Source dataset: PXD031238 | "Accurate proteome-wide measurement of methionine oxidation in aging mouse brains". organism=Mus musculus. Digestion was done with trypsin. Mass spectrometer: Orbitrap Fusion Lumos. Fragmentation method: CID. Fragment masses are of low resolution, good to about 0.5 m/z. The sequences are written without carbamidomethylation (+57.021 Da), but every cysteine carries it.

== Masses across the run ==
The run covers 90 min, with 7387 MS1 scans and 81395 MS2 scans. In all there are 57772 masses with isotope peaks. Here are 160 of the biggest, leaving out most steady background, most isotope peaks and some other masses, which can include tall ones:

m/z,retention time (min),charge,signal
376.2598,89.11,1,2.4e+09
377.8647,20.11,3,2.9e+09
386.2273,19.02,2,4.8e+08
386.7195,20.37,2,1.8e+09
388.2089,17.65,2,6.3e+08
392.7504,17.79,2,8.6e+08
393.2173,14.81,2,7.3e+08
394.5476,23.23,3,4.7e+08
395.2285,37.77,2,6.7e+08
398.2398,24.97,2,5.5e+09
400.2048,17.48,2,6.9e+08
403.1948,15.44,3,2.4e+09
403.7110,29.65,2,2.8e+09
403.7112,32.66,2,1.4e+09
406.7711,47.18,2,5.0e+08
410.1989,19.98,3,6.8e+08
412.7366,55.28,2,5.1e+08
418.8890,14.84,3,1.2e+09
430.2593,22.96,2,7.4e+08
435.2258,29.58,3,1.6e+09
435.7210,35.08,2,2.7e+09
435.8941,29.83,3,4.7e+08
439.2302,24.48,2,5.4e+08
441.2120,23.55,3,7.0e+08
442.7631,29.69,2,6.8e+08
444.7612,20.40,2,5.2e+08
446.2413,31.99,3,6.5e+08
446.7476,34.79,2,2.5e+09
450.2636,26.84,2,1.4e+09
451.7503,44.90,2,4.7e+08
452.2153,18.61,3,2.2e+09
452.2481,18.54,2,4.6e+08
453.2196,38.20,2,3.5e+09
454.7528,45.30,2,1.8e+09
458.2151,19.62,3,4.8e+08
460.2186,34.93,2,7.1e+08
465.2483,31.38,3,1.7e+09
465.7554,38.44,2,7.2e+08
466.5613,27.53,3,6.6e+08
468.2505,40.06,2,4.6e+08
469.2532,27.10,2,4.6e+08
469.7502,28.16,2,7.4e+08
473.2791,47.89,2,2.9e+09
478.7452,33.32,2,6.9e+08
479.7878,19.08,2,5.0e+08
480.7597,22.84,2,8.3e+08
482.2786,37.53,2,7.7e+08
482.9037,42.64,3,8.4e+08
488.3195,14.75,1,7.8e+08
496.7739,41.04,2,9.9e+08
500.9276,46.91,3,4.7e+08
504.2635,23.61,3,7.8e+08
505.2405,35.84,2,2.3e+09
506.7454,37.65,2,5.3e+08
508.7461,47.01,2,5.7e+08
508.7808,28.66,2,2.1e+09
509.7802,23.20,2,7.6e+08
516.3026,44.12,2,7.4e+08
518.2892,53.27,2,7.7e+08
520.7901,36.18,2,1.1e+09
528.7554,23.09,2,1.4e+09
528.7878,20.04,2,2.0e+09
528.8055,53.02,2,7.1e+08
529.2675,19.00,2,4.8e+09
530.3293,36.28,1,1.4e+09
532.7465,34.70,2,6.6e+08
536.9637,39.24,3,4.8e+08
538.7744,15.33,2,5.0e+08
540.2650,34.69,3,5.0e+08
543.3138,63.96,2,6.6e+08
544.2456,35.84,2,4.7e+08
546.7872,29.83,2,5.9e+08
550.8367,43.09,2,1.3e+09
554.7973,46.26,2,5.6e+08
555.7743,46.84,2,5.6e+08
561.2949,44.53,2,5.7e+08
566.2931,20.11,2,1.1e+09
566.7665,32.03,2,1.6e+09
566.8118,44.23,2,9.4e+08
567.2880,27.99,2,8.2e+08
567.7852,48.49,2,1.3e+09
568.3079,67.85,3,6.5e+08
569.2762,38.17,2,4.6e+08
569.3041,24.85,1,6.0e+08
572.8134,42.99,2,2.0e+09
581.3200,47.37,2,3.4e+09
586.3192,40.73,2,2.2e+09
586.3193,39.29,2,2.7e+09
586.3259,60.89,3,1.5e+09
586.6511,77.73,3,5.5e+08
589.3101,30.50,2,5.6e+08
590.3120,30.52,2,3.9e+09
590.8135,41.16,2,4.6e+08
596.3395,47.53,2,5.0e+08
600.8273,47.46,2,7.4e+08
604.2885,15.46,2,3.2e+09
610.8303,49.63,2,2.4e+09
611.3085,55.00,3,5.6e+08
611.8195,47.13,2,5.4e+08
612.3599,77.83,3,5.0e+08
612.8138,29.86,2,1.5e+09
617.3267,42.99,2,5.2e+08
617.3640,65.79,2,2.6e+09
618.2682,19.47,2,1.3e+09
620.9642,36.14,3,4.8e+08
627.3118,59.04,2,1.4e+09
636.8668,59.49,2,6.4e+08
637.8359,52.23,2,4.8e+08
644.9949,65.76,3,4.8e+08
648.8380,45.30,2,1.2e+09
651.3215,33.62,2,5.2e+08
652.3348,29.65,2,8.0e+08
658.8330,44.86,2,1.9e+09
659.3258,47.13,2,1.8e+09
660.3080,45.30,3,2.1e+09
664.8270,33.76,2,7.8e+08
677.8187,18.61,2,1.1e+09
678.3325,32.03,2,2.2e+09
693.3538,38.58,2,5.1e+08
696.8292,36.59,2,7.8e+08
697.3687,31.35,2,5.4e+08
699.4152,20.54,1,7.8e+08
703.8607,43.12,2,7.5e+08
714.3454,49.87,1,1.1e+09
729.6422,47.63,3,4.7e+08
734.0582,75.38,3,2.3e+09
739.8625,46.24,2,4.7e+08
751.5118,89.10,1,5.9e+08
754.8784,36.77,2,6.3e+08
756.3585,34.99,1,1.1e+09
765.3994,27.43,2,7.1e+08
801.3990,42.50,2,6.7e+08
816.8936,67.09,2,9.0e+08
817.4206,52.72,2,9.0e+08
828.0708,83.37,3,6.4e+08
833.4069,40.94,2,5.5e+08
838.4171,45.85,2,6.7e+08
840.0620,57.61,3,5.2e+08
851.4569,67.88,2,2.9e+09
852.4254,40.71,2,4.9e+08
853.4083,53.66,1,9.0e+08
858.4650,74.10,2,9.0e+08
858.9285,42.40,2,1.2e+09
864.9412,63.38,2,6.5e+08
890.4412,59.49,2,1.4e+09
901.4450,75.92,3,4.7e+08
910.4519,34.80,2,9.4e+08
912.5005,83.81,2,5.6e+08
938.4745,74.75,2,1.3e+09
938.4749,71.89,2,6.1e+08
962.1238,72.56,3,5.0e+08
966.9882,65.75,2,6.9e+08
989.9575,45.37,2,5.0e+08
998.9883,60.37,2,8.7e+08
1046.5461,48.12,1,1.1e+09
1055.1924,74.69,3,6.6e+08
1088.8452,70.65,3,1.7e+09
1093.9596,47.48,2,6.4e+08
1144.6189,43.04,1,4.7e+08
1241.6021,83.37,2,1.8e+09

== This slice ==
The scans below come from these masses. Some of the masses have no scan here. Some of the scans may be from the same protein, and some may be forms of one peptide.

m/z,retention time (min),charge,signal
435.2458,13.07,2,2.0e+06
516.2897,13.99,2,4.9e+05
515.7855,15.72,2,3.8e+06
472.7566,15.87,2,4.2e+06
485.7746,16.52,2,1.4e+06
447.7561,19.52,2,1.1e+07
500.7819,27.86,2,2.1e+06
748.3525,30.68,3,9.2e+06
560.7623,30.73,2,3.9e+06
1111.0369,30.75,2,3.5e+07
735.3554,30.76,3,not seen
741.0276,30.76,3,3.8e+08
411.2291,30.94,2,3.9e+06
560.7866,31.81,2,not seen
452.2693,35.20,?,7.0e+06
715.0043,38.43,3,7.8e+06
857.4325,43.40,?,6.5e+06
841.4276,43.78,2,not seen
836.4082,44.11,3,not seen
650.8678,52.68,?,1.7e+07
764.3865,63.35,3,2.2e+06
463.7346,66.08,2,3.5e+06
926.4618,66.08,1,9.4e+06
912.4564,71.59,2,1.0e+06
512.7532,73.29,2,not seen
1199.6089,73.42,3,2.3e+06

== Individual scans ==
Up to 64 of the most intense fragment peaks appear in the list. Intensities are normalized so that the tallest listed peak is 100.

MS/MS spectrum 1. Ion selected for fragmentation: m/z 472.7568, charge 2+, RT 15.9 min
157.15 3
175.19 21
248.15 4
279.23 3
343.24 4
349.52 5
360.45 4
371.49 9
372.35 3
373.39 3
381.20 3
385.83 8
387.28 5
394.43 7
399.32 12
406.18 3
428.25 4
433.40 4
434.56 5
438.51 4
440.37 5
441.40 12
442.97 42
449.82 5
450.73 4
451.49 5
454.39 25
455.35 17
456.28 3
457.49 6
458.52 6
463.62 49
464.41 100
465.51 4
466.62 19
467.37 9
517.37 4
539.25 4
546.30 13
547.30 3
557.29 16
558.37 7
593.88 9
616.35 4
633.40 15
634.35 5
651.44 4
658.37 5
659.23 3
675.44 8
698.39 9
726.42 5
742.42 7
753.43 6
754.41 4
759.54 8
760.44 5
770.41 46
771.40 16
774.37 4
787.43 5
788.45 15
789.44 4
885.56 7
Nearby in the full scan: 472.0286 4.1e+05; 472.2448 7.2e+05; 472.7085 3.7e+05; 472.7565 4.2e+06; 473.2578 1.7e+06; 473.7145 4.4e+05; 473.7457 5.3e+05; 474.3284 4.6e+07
Peaks accounted for:
- y1, 175.19
- y4, 546.30
- y5, 675.44
- y6, 788.45
- b3, 399.32
- b5, 633.40
- b6, 770.41
- y1-H2O, 157.15
- y5-NH3, 658.37
- b3-H2O, 381.20
- b5-NH3, 616.35
- b6-NH3, 753.43
- a6, 742.42
- b6++ or y6-H2O++, 385.83
- prec-H2O++, 463.62
- y4 13C, 547.30
- b5 13C, 634.35
- y6 13C, 789.44
Plausible peptides:
* RLEAYHR: 95%
From: Adenylate kinase isoenzyme 5 (Ak5, Q920P5)

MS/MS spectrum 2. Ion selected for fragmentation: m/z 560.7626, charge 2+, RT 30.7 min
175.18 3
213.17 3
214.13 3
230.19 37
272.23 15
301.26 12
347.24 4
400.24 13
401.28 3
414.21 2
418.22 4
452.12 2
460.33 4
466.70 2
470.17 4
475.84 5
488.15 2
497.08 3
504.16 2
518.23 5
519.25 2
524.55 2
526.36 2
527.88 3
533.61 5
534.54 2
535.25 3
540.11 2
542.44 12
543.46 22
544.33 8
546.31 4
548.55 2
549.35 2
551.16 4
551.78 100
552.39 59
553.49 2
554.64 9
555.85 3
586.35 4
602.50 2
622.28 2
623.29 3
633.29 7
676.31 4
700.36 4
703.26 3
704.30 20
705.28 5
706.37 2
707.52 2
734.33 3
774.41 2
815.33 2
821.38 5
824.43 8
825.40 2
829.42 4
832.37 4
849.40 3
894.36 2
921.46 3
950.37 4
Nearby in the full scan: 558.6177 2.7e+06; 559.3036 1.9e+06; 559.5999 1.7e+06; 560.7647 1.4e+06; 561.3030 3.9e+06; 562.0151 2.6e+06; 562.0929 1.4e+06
Peaks accounted for:
- y1, 175.18
- y3, 347.24
- y4, 418.22
- y5, 546.31
- y6, 633.29
- y7, 734.33
- y8, 821.38
- y9, 950.37
- b7, 703.26
- b8, 774.41
- y4-H2O, 400.24
- b5-H2O, 470.17
- a3 or y2-H2O, 272.23
- prec-H2O++, 551.78
- y4-H2O 13C, 401.28
Plausible peptides:
* AVESTSQAGDR: 95%
From: Protein kinase C and casein kinase substrate in neurons protein 1 (Pacsin1, Q61644)

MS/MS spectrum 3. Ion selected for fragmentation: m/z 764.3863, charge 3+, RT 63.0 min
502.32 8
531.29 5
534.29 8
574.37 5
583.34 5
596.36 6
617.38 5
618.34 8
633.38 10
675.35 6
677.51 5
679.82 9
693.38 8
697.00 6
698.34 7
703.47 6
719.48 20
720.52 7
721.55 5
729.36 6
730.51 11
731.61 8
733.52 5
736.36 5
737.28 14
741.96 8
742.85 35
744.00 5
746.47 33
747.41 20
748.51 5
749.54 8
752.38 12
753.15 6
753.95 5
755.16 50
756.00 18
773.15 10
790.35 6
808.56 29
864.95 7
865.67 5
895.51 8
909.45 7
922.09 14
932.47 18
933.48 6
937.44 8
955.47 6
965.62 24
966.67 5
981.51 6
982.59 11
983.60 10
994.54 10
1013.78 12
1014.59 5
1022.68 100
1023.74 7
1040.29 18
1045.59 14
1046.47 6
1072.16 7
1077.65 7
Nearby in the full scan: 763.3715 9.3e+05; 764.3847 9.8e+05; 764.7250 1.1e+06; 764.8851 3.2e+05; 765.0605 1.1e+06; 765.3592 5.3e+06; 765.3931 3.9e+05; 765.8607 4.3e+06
Peaks accounted for:
- y4, 502.32
- y5, 617.38
- y6, 730.51
- y11++, 679.82
- y13++, 773.15
- y14++, 808.56
- y16++, 922.09
- y17++, 965.62
- y18++, 1022.68
- b16++, 895.51
Plausible peptides:
* M[Oxidation]VN[Deamidated]SNLASVEELKEIDVEVR: 65%
* M[Oxidation]VNSNLASVEELKEIDVEVR via the M+1 peak: 15%
* M[Oxidation]VNSN[Deamidated]LASVEELKEIDVEVR: 10%
From: Pyruvate dehydrogenase E1 component subunit alpha, somatic form, mitochondrial (Pdha1, P35486)

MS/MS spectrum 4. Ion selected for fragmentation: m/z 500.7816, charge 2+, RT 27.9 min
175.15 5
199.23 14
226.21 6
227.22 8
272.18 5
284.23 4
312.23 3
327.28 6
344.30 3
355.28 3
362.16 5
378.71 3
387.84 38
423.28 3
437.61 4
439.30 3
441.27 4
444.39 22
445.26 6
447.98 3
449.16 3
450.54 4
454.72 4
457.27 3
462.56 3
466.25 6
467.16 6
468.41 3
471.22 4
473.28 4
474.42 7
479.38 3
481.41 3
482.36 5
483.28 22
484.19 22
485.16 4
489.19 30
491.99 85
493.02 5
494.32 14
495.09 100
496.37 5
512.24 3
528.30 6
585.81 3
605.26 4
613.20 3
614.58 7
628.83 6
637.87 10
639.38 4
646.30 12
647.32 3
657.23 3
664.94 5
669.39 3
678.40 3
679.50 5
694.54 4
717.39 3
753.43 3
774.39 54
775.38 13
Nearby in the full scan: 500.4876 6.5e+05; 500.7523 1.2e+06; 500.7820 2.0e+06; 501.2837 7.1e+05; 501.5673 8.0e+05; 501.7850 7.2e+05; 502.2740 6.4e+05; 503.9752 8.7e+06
Peaks accounted for:
- y3, 362.16
- y5, 646.30
- y6, 717.39
- y7, 774.39
- y7++, 387.84
- y8++, 444.39
- b2, 227.22
- b3, 284.23
- b4, 355.28
- b6, 639.38
- b7, 753.43
- a2, 199.23
- prec-H2O++, 491.99
- y5 13C, 647.32
- y7 13C, 775.38
Plausible peptides:
* LLGAFHNTK: 99%
From: Isocitrate dehydrogenase [NAD] subunit alpha, mitochondrial (Idh3a, Q9D6R2)

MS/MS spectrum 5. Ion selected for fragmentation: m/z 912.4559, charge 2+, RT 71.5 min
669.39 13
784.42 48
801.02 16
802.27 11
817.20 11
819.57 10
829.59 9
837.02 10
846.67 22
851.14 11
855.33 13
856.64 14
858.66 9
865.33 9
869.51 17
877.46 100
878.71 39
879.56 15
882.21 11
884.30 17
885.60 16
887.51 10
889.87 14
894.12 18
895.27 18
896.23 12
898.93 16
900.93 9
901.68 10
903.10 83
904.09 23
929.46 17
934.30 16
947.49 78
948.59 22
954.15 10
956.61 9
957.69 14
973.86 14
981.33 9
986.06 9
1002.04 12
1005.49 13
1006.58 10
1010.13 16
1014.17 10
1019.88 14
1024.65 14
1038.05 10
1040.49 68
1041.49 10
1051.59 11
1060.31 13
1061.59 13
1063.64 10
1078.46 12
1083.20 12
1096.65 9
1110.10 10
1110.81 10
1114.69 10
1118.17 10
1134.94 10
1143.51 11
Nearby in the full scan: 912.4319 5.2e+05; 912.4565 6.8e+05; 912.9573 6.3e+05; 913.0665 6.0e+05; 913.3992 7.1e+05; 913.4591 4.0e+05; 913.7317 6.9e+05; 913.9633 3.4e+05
Peaks accounted for: -
Plausible peptides: not identified

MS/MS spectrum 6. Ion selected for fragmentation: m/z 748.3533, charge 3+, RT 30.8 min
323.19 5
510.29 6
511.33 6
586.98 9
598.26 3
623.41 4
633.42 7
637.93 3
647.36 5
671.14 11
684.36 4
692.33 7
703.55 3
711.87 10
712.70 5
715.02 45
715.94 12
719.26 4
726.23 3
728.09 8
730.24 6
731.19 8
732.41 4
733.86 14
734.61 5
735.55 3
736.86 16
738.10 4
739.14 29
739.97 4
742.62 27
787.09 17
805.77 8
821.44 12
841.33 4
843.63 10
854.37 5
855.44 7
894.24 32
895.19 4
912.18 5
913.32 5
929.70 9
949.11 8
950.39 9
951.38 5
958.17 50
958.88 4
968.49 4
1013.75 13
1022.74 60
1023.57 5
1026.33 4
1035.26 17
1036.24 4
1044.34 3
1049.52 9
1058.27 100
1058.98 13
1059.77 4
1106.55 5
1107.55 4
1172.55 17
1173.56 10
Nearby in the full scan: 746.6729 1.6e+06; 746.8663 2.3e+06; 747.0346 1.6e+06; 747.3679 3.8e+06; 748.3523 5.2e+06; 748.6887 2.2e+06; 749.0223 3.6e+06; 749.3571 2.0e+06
Peaks accounted for: -
Plausible peptides: not identified

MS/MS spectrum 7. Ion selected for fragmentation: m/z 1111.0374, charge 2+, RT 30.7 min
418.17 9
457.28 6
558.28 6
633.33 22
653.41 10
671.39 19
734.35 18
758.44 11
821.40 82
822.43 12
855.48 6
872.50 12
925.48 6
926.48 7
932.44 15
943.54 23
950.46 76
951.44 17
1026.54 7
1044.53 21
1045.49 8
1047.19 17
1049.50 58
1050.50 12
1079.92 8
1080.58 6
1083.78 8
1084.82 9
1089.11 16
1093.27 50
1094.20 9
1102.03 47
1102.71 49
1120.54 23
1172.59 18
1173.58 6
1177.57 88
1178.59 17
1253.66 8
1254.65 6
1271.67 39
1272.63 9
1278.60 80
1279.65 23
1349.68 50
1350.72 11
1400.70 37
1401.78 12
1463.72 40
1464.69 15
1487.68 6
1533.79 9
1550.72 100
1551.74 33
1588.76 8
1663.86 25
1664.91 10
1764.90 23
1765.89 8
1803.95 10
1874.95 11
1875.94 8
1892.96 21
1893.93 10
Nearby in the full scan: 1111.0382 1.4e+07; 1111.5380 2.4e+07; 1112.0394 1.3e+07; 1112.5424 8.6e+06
Relative to scan 2, this peptide measures about 1100.55 Da heavier. The two peak together, so the shorter may have broken off the longer in the ion source. Recurring here: scan 2's y4, y6, y7, y8 and y9. Moved by the same mass: scan 2's b7 to 1803.95 (b19 here), b8 to 1874.95 (b20 here).
Peaks accounted for:
- y4, 418.17
- y6, 633.33
- y7, 734.35
- y8, 821.40
- y9, 950.46
- y10, 1049.50
- y11, 1120.54
- y12, 1177.57
- y13, 1278.60
- y14, 1349.68
- y15, 1463.72
- y16, 1550.72
- y17, 1663.86
- y18, 1764.90
- y20, 1892.96
- y22++, 1047.19
- b5, 457.28
- b6, 558.28
- b7, 671.39
- b8, 758.44
- b9, 872.50
- b10, 943.54
- b11, 1044.53
- b13, 1172.59
- b14, 1271.67
- b15, 1400.70
- b16, 1487.68
- b17, 1588.76
- b19, 1803.95
- b20, 1874.95
- y9-H2O, 932.44
- y16-NH3, 1533.79
- b7-H2O, 653.41
- b9-NH3, 855.48
- b10-H2O, 925.48
- b10-NH3, 926.48
- b11-H2O, 1026.54
- b14-H2O, 1253.66
- prec-H2O++, 1102.03
- y8 13C, 822.43
- y9 13C, 951.44
- b11 13C, 1045.49
- y10 13C, 1050.50
- b13 13C, 1173.58
- y12 13C, 1178.59
- b14 13C, 1272.63
- y13 13C, 1279.65
- y14 13C, 1350.72
- b15 13C, 1401.78
- y15 13C, 1464.69
- y16 13C, 1551.74
- y17 13C, 1664.91
- y18 13C, 1765.89
- y20 13C, 1893.93
Plausible peptides:
* KAEGATLSNATGAVESTSQAGDR: 99%
From: Protein kinase C and casein kinase substrate in neurons protein 1 (Pacsin1, Q61644)

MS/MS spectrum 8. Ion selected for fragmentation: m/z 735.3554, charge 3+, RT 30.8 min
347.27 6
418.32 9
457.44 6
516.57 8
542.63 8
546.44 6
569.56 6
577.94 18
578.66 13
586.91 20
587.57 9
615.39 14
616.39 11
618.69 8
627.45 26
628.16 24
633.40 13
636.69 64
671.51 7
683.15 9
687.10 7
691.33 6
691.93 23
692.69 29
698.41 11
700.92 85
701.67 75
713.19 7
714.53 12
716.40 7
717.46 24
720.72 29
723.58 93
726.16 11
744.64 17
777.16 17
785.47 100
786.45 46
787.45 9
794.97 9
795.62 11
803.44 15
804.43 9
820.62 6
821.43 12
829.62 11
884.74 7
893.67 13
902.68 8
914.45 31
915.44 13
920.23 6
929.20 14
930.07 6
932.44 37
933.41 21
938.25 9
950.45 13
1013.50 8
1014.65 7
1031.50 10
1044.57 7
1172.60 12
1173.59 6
Peaks accounted for: -
Plausible peptides: no peptide assigned

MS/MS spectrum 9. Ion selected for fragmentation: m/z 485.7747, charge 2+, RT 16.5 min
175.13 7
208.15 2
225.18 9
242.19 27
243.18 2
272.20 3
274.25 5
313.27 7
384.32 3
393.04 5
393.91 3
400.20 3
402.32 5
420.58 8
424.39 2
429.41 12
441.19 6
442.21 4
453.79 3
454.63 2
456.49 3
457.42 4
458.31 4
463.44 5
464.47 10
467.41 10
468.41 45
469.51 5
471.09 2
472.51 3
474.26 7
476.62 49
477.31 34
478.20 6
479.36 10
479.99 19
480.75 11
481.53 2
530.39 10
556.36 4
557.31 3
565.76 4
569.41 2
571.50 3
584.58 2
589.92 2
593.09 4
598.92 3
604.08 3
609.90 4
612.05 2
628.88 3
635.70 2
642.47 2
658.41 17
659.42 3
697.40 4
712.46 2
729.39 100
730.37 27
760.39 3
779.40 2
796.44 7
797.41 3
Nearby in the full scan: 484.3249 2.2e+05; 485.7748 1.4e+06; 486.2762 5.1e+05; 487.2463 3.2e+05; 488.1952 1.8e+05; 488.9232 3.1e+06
Peaks accounted for:
- y1, 175.13
- y2, 274.25
- y3, 402.32
- y4, 530.39
- y5, 658.41
- y6, 729.39
- y7++, 429.41
- b2, 242.19
- b3, 313.27
- b5, 569.41
- b6, 697.40
- b7, 796.44
- y3-H2O, 384.32
- y6-NH3, 712.46
- b2-NH3, 225.18
- b7-NH3, 779.40
- prec-H2O++, 476.62
- y5 13C, 659.42
- y6 13C, 730.37
- b7 13C, 797.41
Plausible peptides:
* IQAQQQVR: 99%
From: SRC kinase signaling inhibitor 1 (Srcin1, A0A571BDG6)

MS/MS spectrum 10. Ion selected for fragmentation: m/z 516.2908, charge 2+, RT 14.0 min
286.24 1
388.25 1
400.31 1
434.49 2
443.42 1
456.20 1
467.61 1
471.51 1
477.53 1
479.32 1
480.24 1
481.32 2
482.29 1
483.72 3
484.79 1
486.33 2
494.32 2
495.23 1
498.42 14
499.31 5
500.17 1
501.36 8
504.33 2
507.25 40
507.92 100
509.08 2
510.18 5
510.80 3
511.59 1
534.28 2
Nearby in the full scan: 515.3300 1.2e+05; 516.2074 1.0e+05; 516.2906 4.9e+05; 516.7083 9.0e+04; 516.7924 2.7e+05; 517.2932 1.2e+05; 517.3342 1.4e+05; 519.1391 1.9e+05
Peaks accounted for:
- b4, 498.42
- b4-NH3, 481.32
- prec-H2O++, 507.25
- b4 13C, 499.31
Plausible peptides:
* QQQIHHIK: 80%
From: Vam6/Vps39-like protein (Vps39, Q8R5L3), if the peptide is right

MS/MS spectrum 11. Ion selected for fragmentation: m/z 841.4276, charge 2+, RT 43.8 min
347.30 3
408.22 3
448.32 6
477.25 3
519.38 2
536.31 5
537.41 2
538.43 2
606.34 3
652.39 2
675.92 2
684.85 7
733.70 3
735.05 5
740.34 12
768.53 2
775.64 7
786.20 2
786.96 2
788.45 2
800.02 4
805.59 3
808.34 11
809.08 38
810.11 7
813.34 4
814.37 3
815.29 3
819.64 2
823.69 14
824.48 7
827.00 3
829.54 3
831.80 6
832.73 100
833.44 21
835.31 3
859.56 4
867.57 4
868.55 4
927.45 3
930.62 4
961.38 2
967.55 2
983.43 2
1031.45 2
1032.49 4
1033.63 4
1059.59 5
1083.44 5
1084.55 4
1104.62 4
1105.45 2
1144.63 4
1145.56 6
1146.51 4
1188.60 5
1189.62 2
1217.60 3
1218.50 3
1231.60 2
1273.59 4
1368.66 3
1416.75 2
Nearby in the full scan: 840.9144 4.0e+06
Peaks accounted for:
- y3, 347.30
- y4, 448.32
- y7, 788.45
- y8, 859.56
- y9, 930.62
- y10, 1059.59
- y11, 1188.60
- y13, 1416.75
- b4-NH3, 477.25
- b5-NH3, 606.34
- b10-NH3, 1104.62
- b11-NH3, 1217.60
- prec-H2O++, 832.73
- b10-NH3 13C, 1105.45
- y11 13C, 1189.62
- b11-NH3 13C, 1218.50
Plausible peptides:
* QHEVEEAANILTATR: 99%
From: Arf-GAP with coiled-coil, ANK repeat and PH domain-containing protein 2 (Acap2, Q6ZQK5)

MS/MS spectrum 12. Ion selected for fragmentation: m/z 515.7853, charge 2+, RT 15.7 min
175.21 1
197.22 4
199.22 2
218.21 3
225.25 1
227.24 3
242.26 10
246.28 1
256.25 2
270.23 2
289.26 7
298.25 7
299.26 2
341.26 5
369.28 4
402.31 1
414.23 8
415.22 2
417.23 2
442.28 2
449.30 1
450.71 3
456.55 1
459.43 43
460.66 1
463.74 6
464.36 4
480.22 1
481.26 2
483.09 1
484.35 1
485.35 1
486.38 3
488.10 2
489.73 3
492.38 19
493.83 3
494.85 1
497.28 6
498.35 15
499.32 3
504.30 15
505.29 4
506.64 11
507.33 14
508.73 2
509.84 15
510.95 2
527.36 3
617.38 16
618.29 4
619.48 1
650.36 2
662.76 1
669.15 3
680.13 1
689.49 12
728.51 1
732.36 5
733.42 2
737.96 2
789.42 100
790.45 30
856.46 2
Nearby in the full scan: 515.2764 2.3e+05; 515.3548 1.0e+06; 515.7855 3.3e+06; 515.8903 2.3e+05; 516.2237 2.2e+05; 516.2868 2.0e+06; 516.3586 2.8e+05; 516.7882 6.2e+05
Peaks accounted for:
- y4, 504.30
- y5, 617.38
- y6, 732.36
- y7, 789.42
- y8++, 459.43
- b2, 242.26
- b4, 414.23
- b5, 527.36
- prec-H2O++, 506.64
- b4 13C, 415.22
- y4 13C, 505.29
- y5 13C, 618.29
- y6 13C, 733.42
- y7 13C, 790.45
Plausible peptides:
* IKGDISNQR: 99%
From: WASH complex subunit 2 (Washc2, Q6PGL7)

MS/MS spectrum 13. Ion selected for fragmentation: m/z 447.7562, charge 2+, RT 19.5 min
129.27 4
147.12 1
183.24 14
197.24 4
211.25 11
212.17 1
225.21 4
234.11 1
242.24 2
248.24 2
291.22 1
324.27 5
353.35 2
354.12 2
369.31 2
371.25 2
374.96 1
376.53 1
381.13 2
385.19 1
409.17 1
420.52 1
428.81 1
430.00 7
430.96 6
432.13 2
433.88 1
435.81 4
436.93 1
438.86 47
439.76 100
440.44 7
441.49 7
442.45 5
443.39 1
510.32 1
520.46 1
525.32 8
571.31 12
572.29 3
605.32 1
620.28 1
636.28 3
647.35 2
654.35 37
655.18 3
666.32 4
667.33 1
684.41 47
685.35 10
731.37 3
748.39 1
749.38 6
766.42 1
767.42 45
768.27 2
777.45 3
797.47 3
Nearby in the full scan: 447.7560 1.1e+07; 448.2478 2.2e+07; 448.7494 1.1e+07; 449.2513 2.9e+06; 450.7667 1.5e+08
Peaks accounted for:
- y2, 248.24
- y5, 571.31
- y6, 684.41
- y7, 797.47
- b2, 211.25
- b3, 324.27
- b6, 647.35
- y6-H2O, 666.32
- a2, 183.24
- a4, 353.35
- prec-H2O++, 438.86
- y5 13C, 572.29
- y6 13C, 685.35
Plausible peptides:
* PILGEHTK: 99%
From: Sodium/calcium exchanger 1 (Slc8a1, G3X9J1)

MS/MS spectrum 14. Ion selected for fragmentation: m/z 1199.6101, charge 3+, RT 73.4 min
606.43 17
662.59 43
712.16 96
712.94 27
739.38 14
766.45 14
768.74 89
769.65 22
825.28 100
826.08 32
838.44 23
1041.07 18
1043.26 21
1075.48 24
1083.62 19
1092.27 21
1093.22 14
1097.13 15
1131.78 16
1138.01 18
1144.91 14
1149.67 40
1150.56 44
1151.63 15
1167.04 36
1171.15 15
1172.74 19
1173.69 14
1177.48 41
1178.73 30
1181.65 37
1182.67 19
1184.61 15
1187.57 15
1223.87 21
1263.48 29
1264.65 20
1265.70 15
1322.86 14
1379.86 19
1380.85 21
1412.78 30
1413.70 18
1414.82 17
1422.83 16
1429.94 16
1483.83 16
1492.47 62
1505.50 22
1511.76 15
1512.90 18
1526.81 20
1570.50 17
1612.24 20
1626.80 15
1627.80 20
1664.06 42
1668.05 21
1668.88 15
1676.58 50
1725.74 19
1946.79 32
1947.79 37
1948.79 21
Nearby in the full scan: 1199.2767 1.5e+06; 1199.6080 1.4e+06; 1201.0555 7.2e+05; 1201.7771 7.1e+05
Peaks accounted for:
- y10, 1149.67
- y11, 1263.48
- y28++, 1664.06
- b11++, 662.59
- b12, 1422.83
- b12++, 712.16
- b13++, 768.74
- b14++, 825.28
- b19++, 1167.04
- b20++, 1223.87
- b27++, 1612.24
- b27+++, 1075.48
- b29++, 1725.74
- b29+++, 1150.56
- y20-H2O++, 1184.61
- y11 13C, 1264.65
Plausible peptides:
* LRPLSYQNTHLVLICYDVM[Oxidation]NPTSYDNVLIK via the M+1 peak: 70%
* LRPLSYQNTHLVLICYDVM[Oxidation]NPTSYDN[Deamidated]VLIK: 10%
From: Rho-related GTP-binding protein RhoF (Rhof, Q8BYP3)

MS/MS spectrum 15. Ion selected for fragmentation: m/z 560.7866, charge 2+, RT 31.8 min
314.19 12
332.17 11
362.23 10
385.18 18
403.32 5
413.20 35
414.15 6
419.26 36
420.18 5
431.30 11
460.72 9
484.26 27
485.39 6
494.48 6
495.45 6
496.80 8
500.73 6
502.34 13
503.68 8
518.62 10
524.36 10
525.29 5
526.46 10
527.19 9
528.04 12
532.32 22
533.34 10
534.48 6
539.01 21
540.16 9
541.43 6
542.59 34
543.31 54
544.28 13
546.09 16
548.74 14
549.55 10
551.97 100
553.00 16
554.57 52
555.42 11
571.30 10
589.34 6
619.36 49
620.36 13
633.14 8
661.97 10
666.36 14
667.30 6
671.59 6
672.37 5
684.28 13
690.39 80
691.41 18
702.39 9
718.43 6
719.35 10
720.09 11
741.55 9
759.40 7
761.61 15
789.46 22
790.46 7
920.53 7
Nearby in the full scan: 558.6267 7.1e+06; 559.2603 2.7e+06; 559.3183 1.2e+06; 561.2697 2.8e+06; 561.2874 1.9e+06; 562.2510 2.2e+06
Peaks accounted for:
- y3, 362.23
- y4, 419.26
- y5, 532.32
- y6, 619.36
- y7, 690.39
- y8, 789.46
- y9, 920.53
- y9++, 460.72
- b3, 332.17
- b4, 431.30
- b5, 502.34
- b6, 589.34
- b7, 702.39
- b8, 759.40
- b3-H2O, 314.19
- b4-H2O, 413.20
- b5-H2O, 484.26
- b6-H2O, 571.30
- b7-H2O, 684.28
- a4, 403.32
- prec-H2O++, 551.97
- y4 13C, 420.18
- b5-H2O 13C, 485.39
- y5 13C, 533.34
- y6 13C, 620.36
- y7 13C, 691.41
- y8 13C, 790.46
Plausible peptides:
* EAMVASLGNTK: 99%
From: Adenylate kinase isoenzyme 5 (Ak5, Q920P5)

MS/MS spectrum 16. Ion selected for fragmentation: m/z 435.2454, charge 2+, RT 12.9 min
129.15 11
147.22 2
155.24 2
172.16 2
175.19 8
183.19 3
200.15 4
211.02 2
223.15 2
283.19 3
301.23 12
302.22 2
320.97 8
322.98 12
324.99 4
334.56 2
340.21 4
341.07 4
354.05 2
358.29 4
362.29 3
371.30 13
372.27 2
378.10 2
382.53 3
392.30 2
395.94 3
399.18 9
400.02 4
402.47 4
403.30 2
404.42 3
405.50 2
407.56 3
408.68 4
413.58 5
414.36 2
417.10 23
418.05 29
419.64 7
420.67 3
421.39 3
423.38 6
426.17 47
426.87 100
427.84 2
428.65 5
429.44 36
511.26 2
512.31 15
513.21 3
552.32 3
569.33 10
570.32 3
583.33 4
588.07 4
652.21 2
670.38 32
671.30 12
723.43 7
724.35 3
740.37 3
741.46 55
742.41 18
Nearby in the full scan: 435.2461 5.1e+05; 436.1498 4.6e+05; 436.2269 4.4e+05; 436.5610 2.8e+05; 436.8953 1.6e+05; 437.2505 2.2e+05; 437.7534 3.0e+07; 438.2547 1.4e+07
Peaks accounted for:
- y1, 147.22
- y3, 301.23
- y5, 512.31
- y6, 583.33
- y7, 670.38
- y8, 741.46
- y8++, 371.30
- b2, 200.15
- b4, 358.29
- b6, 569.33
- y1-H2O, 129.15
- y3-H2O, 283.19
- b2-NH3, 183.19
- b4-H2O, 340.21
- b6-NH3, 552.32
- a2, 172.16
- prec-H2O++, 426.17
- y5 13C, 513.21
- b6 13C, 570.32
- y7 13C, 671.30
- y8 13C, 742.41
Plausible peptides:
* KASAPNPGK: 99%
From: RasGAP-activating-like protein 1 (Rasal1, Q9Z268)

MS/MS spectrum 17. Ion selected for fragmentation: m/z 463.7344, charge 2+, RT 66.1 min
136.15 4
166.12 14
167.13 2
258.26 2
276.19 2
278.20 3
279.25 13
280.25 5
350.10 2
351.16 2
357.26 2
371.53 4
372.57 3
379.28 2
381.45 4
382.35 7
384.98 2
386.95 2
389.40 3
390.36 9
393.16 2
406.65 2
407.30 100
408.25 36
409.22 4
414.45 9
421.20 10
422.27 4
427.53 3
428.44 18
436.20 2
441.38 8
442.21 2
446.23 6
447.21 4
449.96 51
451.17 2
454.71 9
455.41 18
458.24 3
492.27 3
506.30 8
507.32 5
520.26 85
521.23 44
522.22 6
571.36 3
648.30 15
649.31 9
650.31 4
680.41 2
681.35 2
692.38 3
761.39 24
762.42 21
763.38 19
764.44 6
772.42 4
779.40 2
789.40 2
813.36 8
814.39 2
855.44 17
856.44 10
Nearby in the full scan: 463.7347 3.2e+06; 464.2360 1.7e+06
Peaks accounted for:
- y1, 166.12
- y2, 279.25
- y3, 407.30
- y4, 506.30
- y6, 692.38
- y7, 855.44
- b4, 421.20
- b5, 520.26
- b6, 648.30
- b7, 761.39
- a4, 393.16
- a5, 492.27
- prec-H2O++, 454.71
- Imm-Y, 136.15
- y3 13C, 408.25
- y7 13C, 856.44
Plausible peptides:
* AYDAVQLF: 99%
From: Guanine nucleotide-binding protein G(z) subunit alpha (Gnaz, O70443)

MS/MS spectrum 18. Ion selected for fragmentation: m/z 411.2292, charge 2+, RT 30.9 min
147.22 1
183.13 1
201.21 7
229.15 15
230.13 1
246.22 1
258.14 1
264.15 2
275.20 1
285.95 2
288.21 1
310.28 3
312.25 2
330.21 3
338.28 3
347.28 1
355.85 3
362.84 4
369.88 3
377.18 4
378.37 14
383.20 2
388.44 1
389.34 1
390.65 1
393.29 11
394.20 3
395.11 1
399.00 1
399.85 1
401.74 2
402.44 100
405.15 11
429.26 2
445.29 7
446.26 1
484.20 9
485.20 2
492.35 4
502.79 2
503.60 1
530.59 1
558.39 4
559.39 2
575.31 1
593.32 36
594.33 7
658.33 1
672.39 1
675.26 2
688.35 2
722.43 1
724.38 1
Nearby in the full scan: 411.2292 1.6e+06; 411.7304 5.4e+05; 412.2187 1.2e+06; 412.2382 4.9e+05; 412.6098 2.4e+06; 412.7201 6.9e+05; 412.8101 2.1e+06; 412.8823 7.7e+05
Peaks accounted for:
- y3, 393.29
- y4, 492.35
- y5, 593.32
- b2, 229.15
- b3, 330.21
- b5-H2O, 558.39
- a2, 201.21
- prec-H2O++, 402.44
- y3 13C, 394.20
- b5-H2O 13C, 559.39
- y5 13C, 594.33
Plausible peptides:
* VETVFAR: 99%
From: Phosphatidylinositol 4,5-bisphosphate 5-phosphatase A (Inpp5j, P59644)

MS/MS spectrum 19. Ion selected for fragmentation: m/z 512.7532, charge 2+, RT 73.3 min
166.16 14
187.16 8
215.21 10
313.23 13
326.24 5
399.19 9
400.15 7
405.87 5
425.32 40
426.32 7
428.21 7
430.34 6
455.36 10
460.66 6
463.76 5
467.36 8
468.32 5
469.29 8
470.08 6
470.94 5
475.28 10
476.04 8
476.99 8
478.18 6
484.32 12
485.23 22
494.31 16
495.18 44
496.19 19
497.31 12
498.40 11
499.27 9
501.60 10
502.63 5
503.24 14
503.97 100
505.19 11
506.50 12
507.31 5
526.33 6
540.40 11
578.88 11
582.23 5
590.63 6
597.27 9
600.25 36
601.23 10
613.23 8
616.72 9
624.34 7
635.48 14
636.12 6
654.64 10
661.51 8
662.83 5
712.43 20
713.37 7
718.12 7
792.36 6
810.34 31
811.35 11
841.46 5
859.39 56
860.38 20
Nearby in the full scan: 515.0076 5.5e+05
Peaks accounted for:
- y1, 166.16
- y2, 313.23
- y3, 428.21
- y4, 485.23
- y5, 600.25
- y7, 810.34
- b2, 215.21
- b4, 425.32
- b5, 540.40
- b6, 597.27
- b7, 712.43
- b8, 859.39
- y5-H2O, 582.23
- y7-H2O, 792.36
- b8-H2O, 841.46
- a2, 187.16
- prec-H2O++, 503.97
- b4 13C, 426.32
- y5 13C, 601.23
- y7 13C, 811.35
- b8 13C, 860.38
Plausible peptides:
* TIPIDGDFF: 99%
From: Aldehyde dehydrogenase, mitochondrial (Aldh2, P47738)

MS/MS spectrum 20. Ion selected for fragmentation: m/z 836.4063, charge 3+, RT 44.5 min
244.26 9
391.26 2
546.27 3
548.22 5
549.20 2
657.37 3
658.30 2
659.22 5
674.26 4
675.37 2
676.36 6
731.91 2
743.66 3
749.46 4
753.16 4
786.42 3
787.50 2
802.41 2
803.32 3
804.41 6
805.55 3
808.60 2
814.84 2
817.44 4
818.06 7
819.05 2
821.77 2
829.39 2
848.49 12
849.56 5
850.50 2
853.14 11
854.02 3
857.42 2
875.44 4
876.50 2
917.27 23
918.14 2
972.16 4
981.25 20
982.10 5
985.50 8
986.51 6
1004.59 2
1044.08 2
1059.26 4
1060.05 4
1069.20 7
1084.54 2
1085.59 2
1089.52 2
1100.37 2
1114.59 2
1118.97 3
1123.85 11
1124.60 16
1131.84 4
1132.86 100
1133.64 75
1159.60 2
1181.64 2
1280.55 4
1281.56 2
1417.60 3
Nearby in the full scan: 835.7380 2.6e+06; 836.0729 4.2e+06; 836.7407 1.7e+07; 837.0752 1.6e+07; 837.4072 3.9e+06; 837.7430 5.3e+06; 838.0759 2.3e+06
Peaks accounted for: -
Plausible peptides: unidentified

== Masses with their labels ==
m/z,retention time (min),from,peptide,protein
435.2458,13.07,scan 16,KASAPNPGK,Rasal1
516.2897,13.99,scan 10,QQQIHHIK (uncertain),"Vps39, if the peptide is right"
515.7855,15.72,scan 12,IKGDISNQR,Washc2
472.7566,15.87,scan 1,RLEAYHR,Ak5
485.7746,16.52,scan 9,IQAQQQVR,Srcin1
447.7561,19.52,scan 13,PILGEHTK,Slc8a1
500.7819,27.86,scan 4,LLGAFHNTK,Idh3a
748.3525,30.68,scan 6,unknown,-
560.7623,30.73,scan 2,AVESTSQAGDR,Pacsin1
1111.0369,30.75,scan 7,KAEGATLSNATGAVESTSQAGDR,Pacsin1
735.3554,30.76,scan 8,unknown,-
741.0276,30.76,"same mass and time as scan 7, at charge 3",KAEGATLSNATGAVESTSQAGDR,Pacsin1
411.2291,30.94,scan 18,VETVFAR,Inpp5j
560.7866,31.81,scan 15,EAMVASLGNTK,Ak5
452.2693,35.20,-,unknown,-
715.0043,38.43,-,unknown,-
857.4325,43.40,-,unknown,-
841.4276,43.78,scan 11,QHEVEEAANILTATR,Acap2
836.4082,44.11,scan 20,unknown,-
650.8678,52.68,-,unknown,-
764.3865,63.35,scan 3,M[Oxidation]VN[Deamidated]SNLASVEELKEIDVEVR (modification uncertain),Pdha1
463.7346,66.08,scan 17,AYDAVQLF,Gnaz
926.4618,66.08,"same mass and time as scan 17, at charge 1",AYDAVQLF,Gnaz
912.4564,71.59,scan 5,unknown,-
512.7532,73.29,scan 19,TIPIDGDFF,Aldh2
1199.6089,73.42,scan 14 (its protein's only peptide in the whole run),LRPLSYQNTHLVLICYDVM[Oxidation]NPTSYDNVLIK via the M+1 peak (modification uncertain),Rhof (rests on one peptide)

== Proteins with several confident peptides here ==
- Scans 1 and 15: 2 peptides of Adenylate kinase isoenzyme 5 (Ak5, Q920P5). These scans cover residues 446-456 and 517-523 of its 562 residues.
- Scans 2 and 7: 2 peptides of Protein kinase C and casein kinase substrate in neurons protein 1 (Pacsin1, Q61644). These scans cover residues 319-341 of its 441 residues.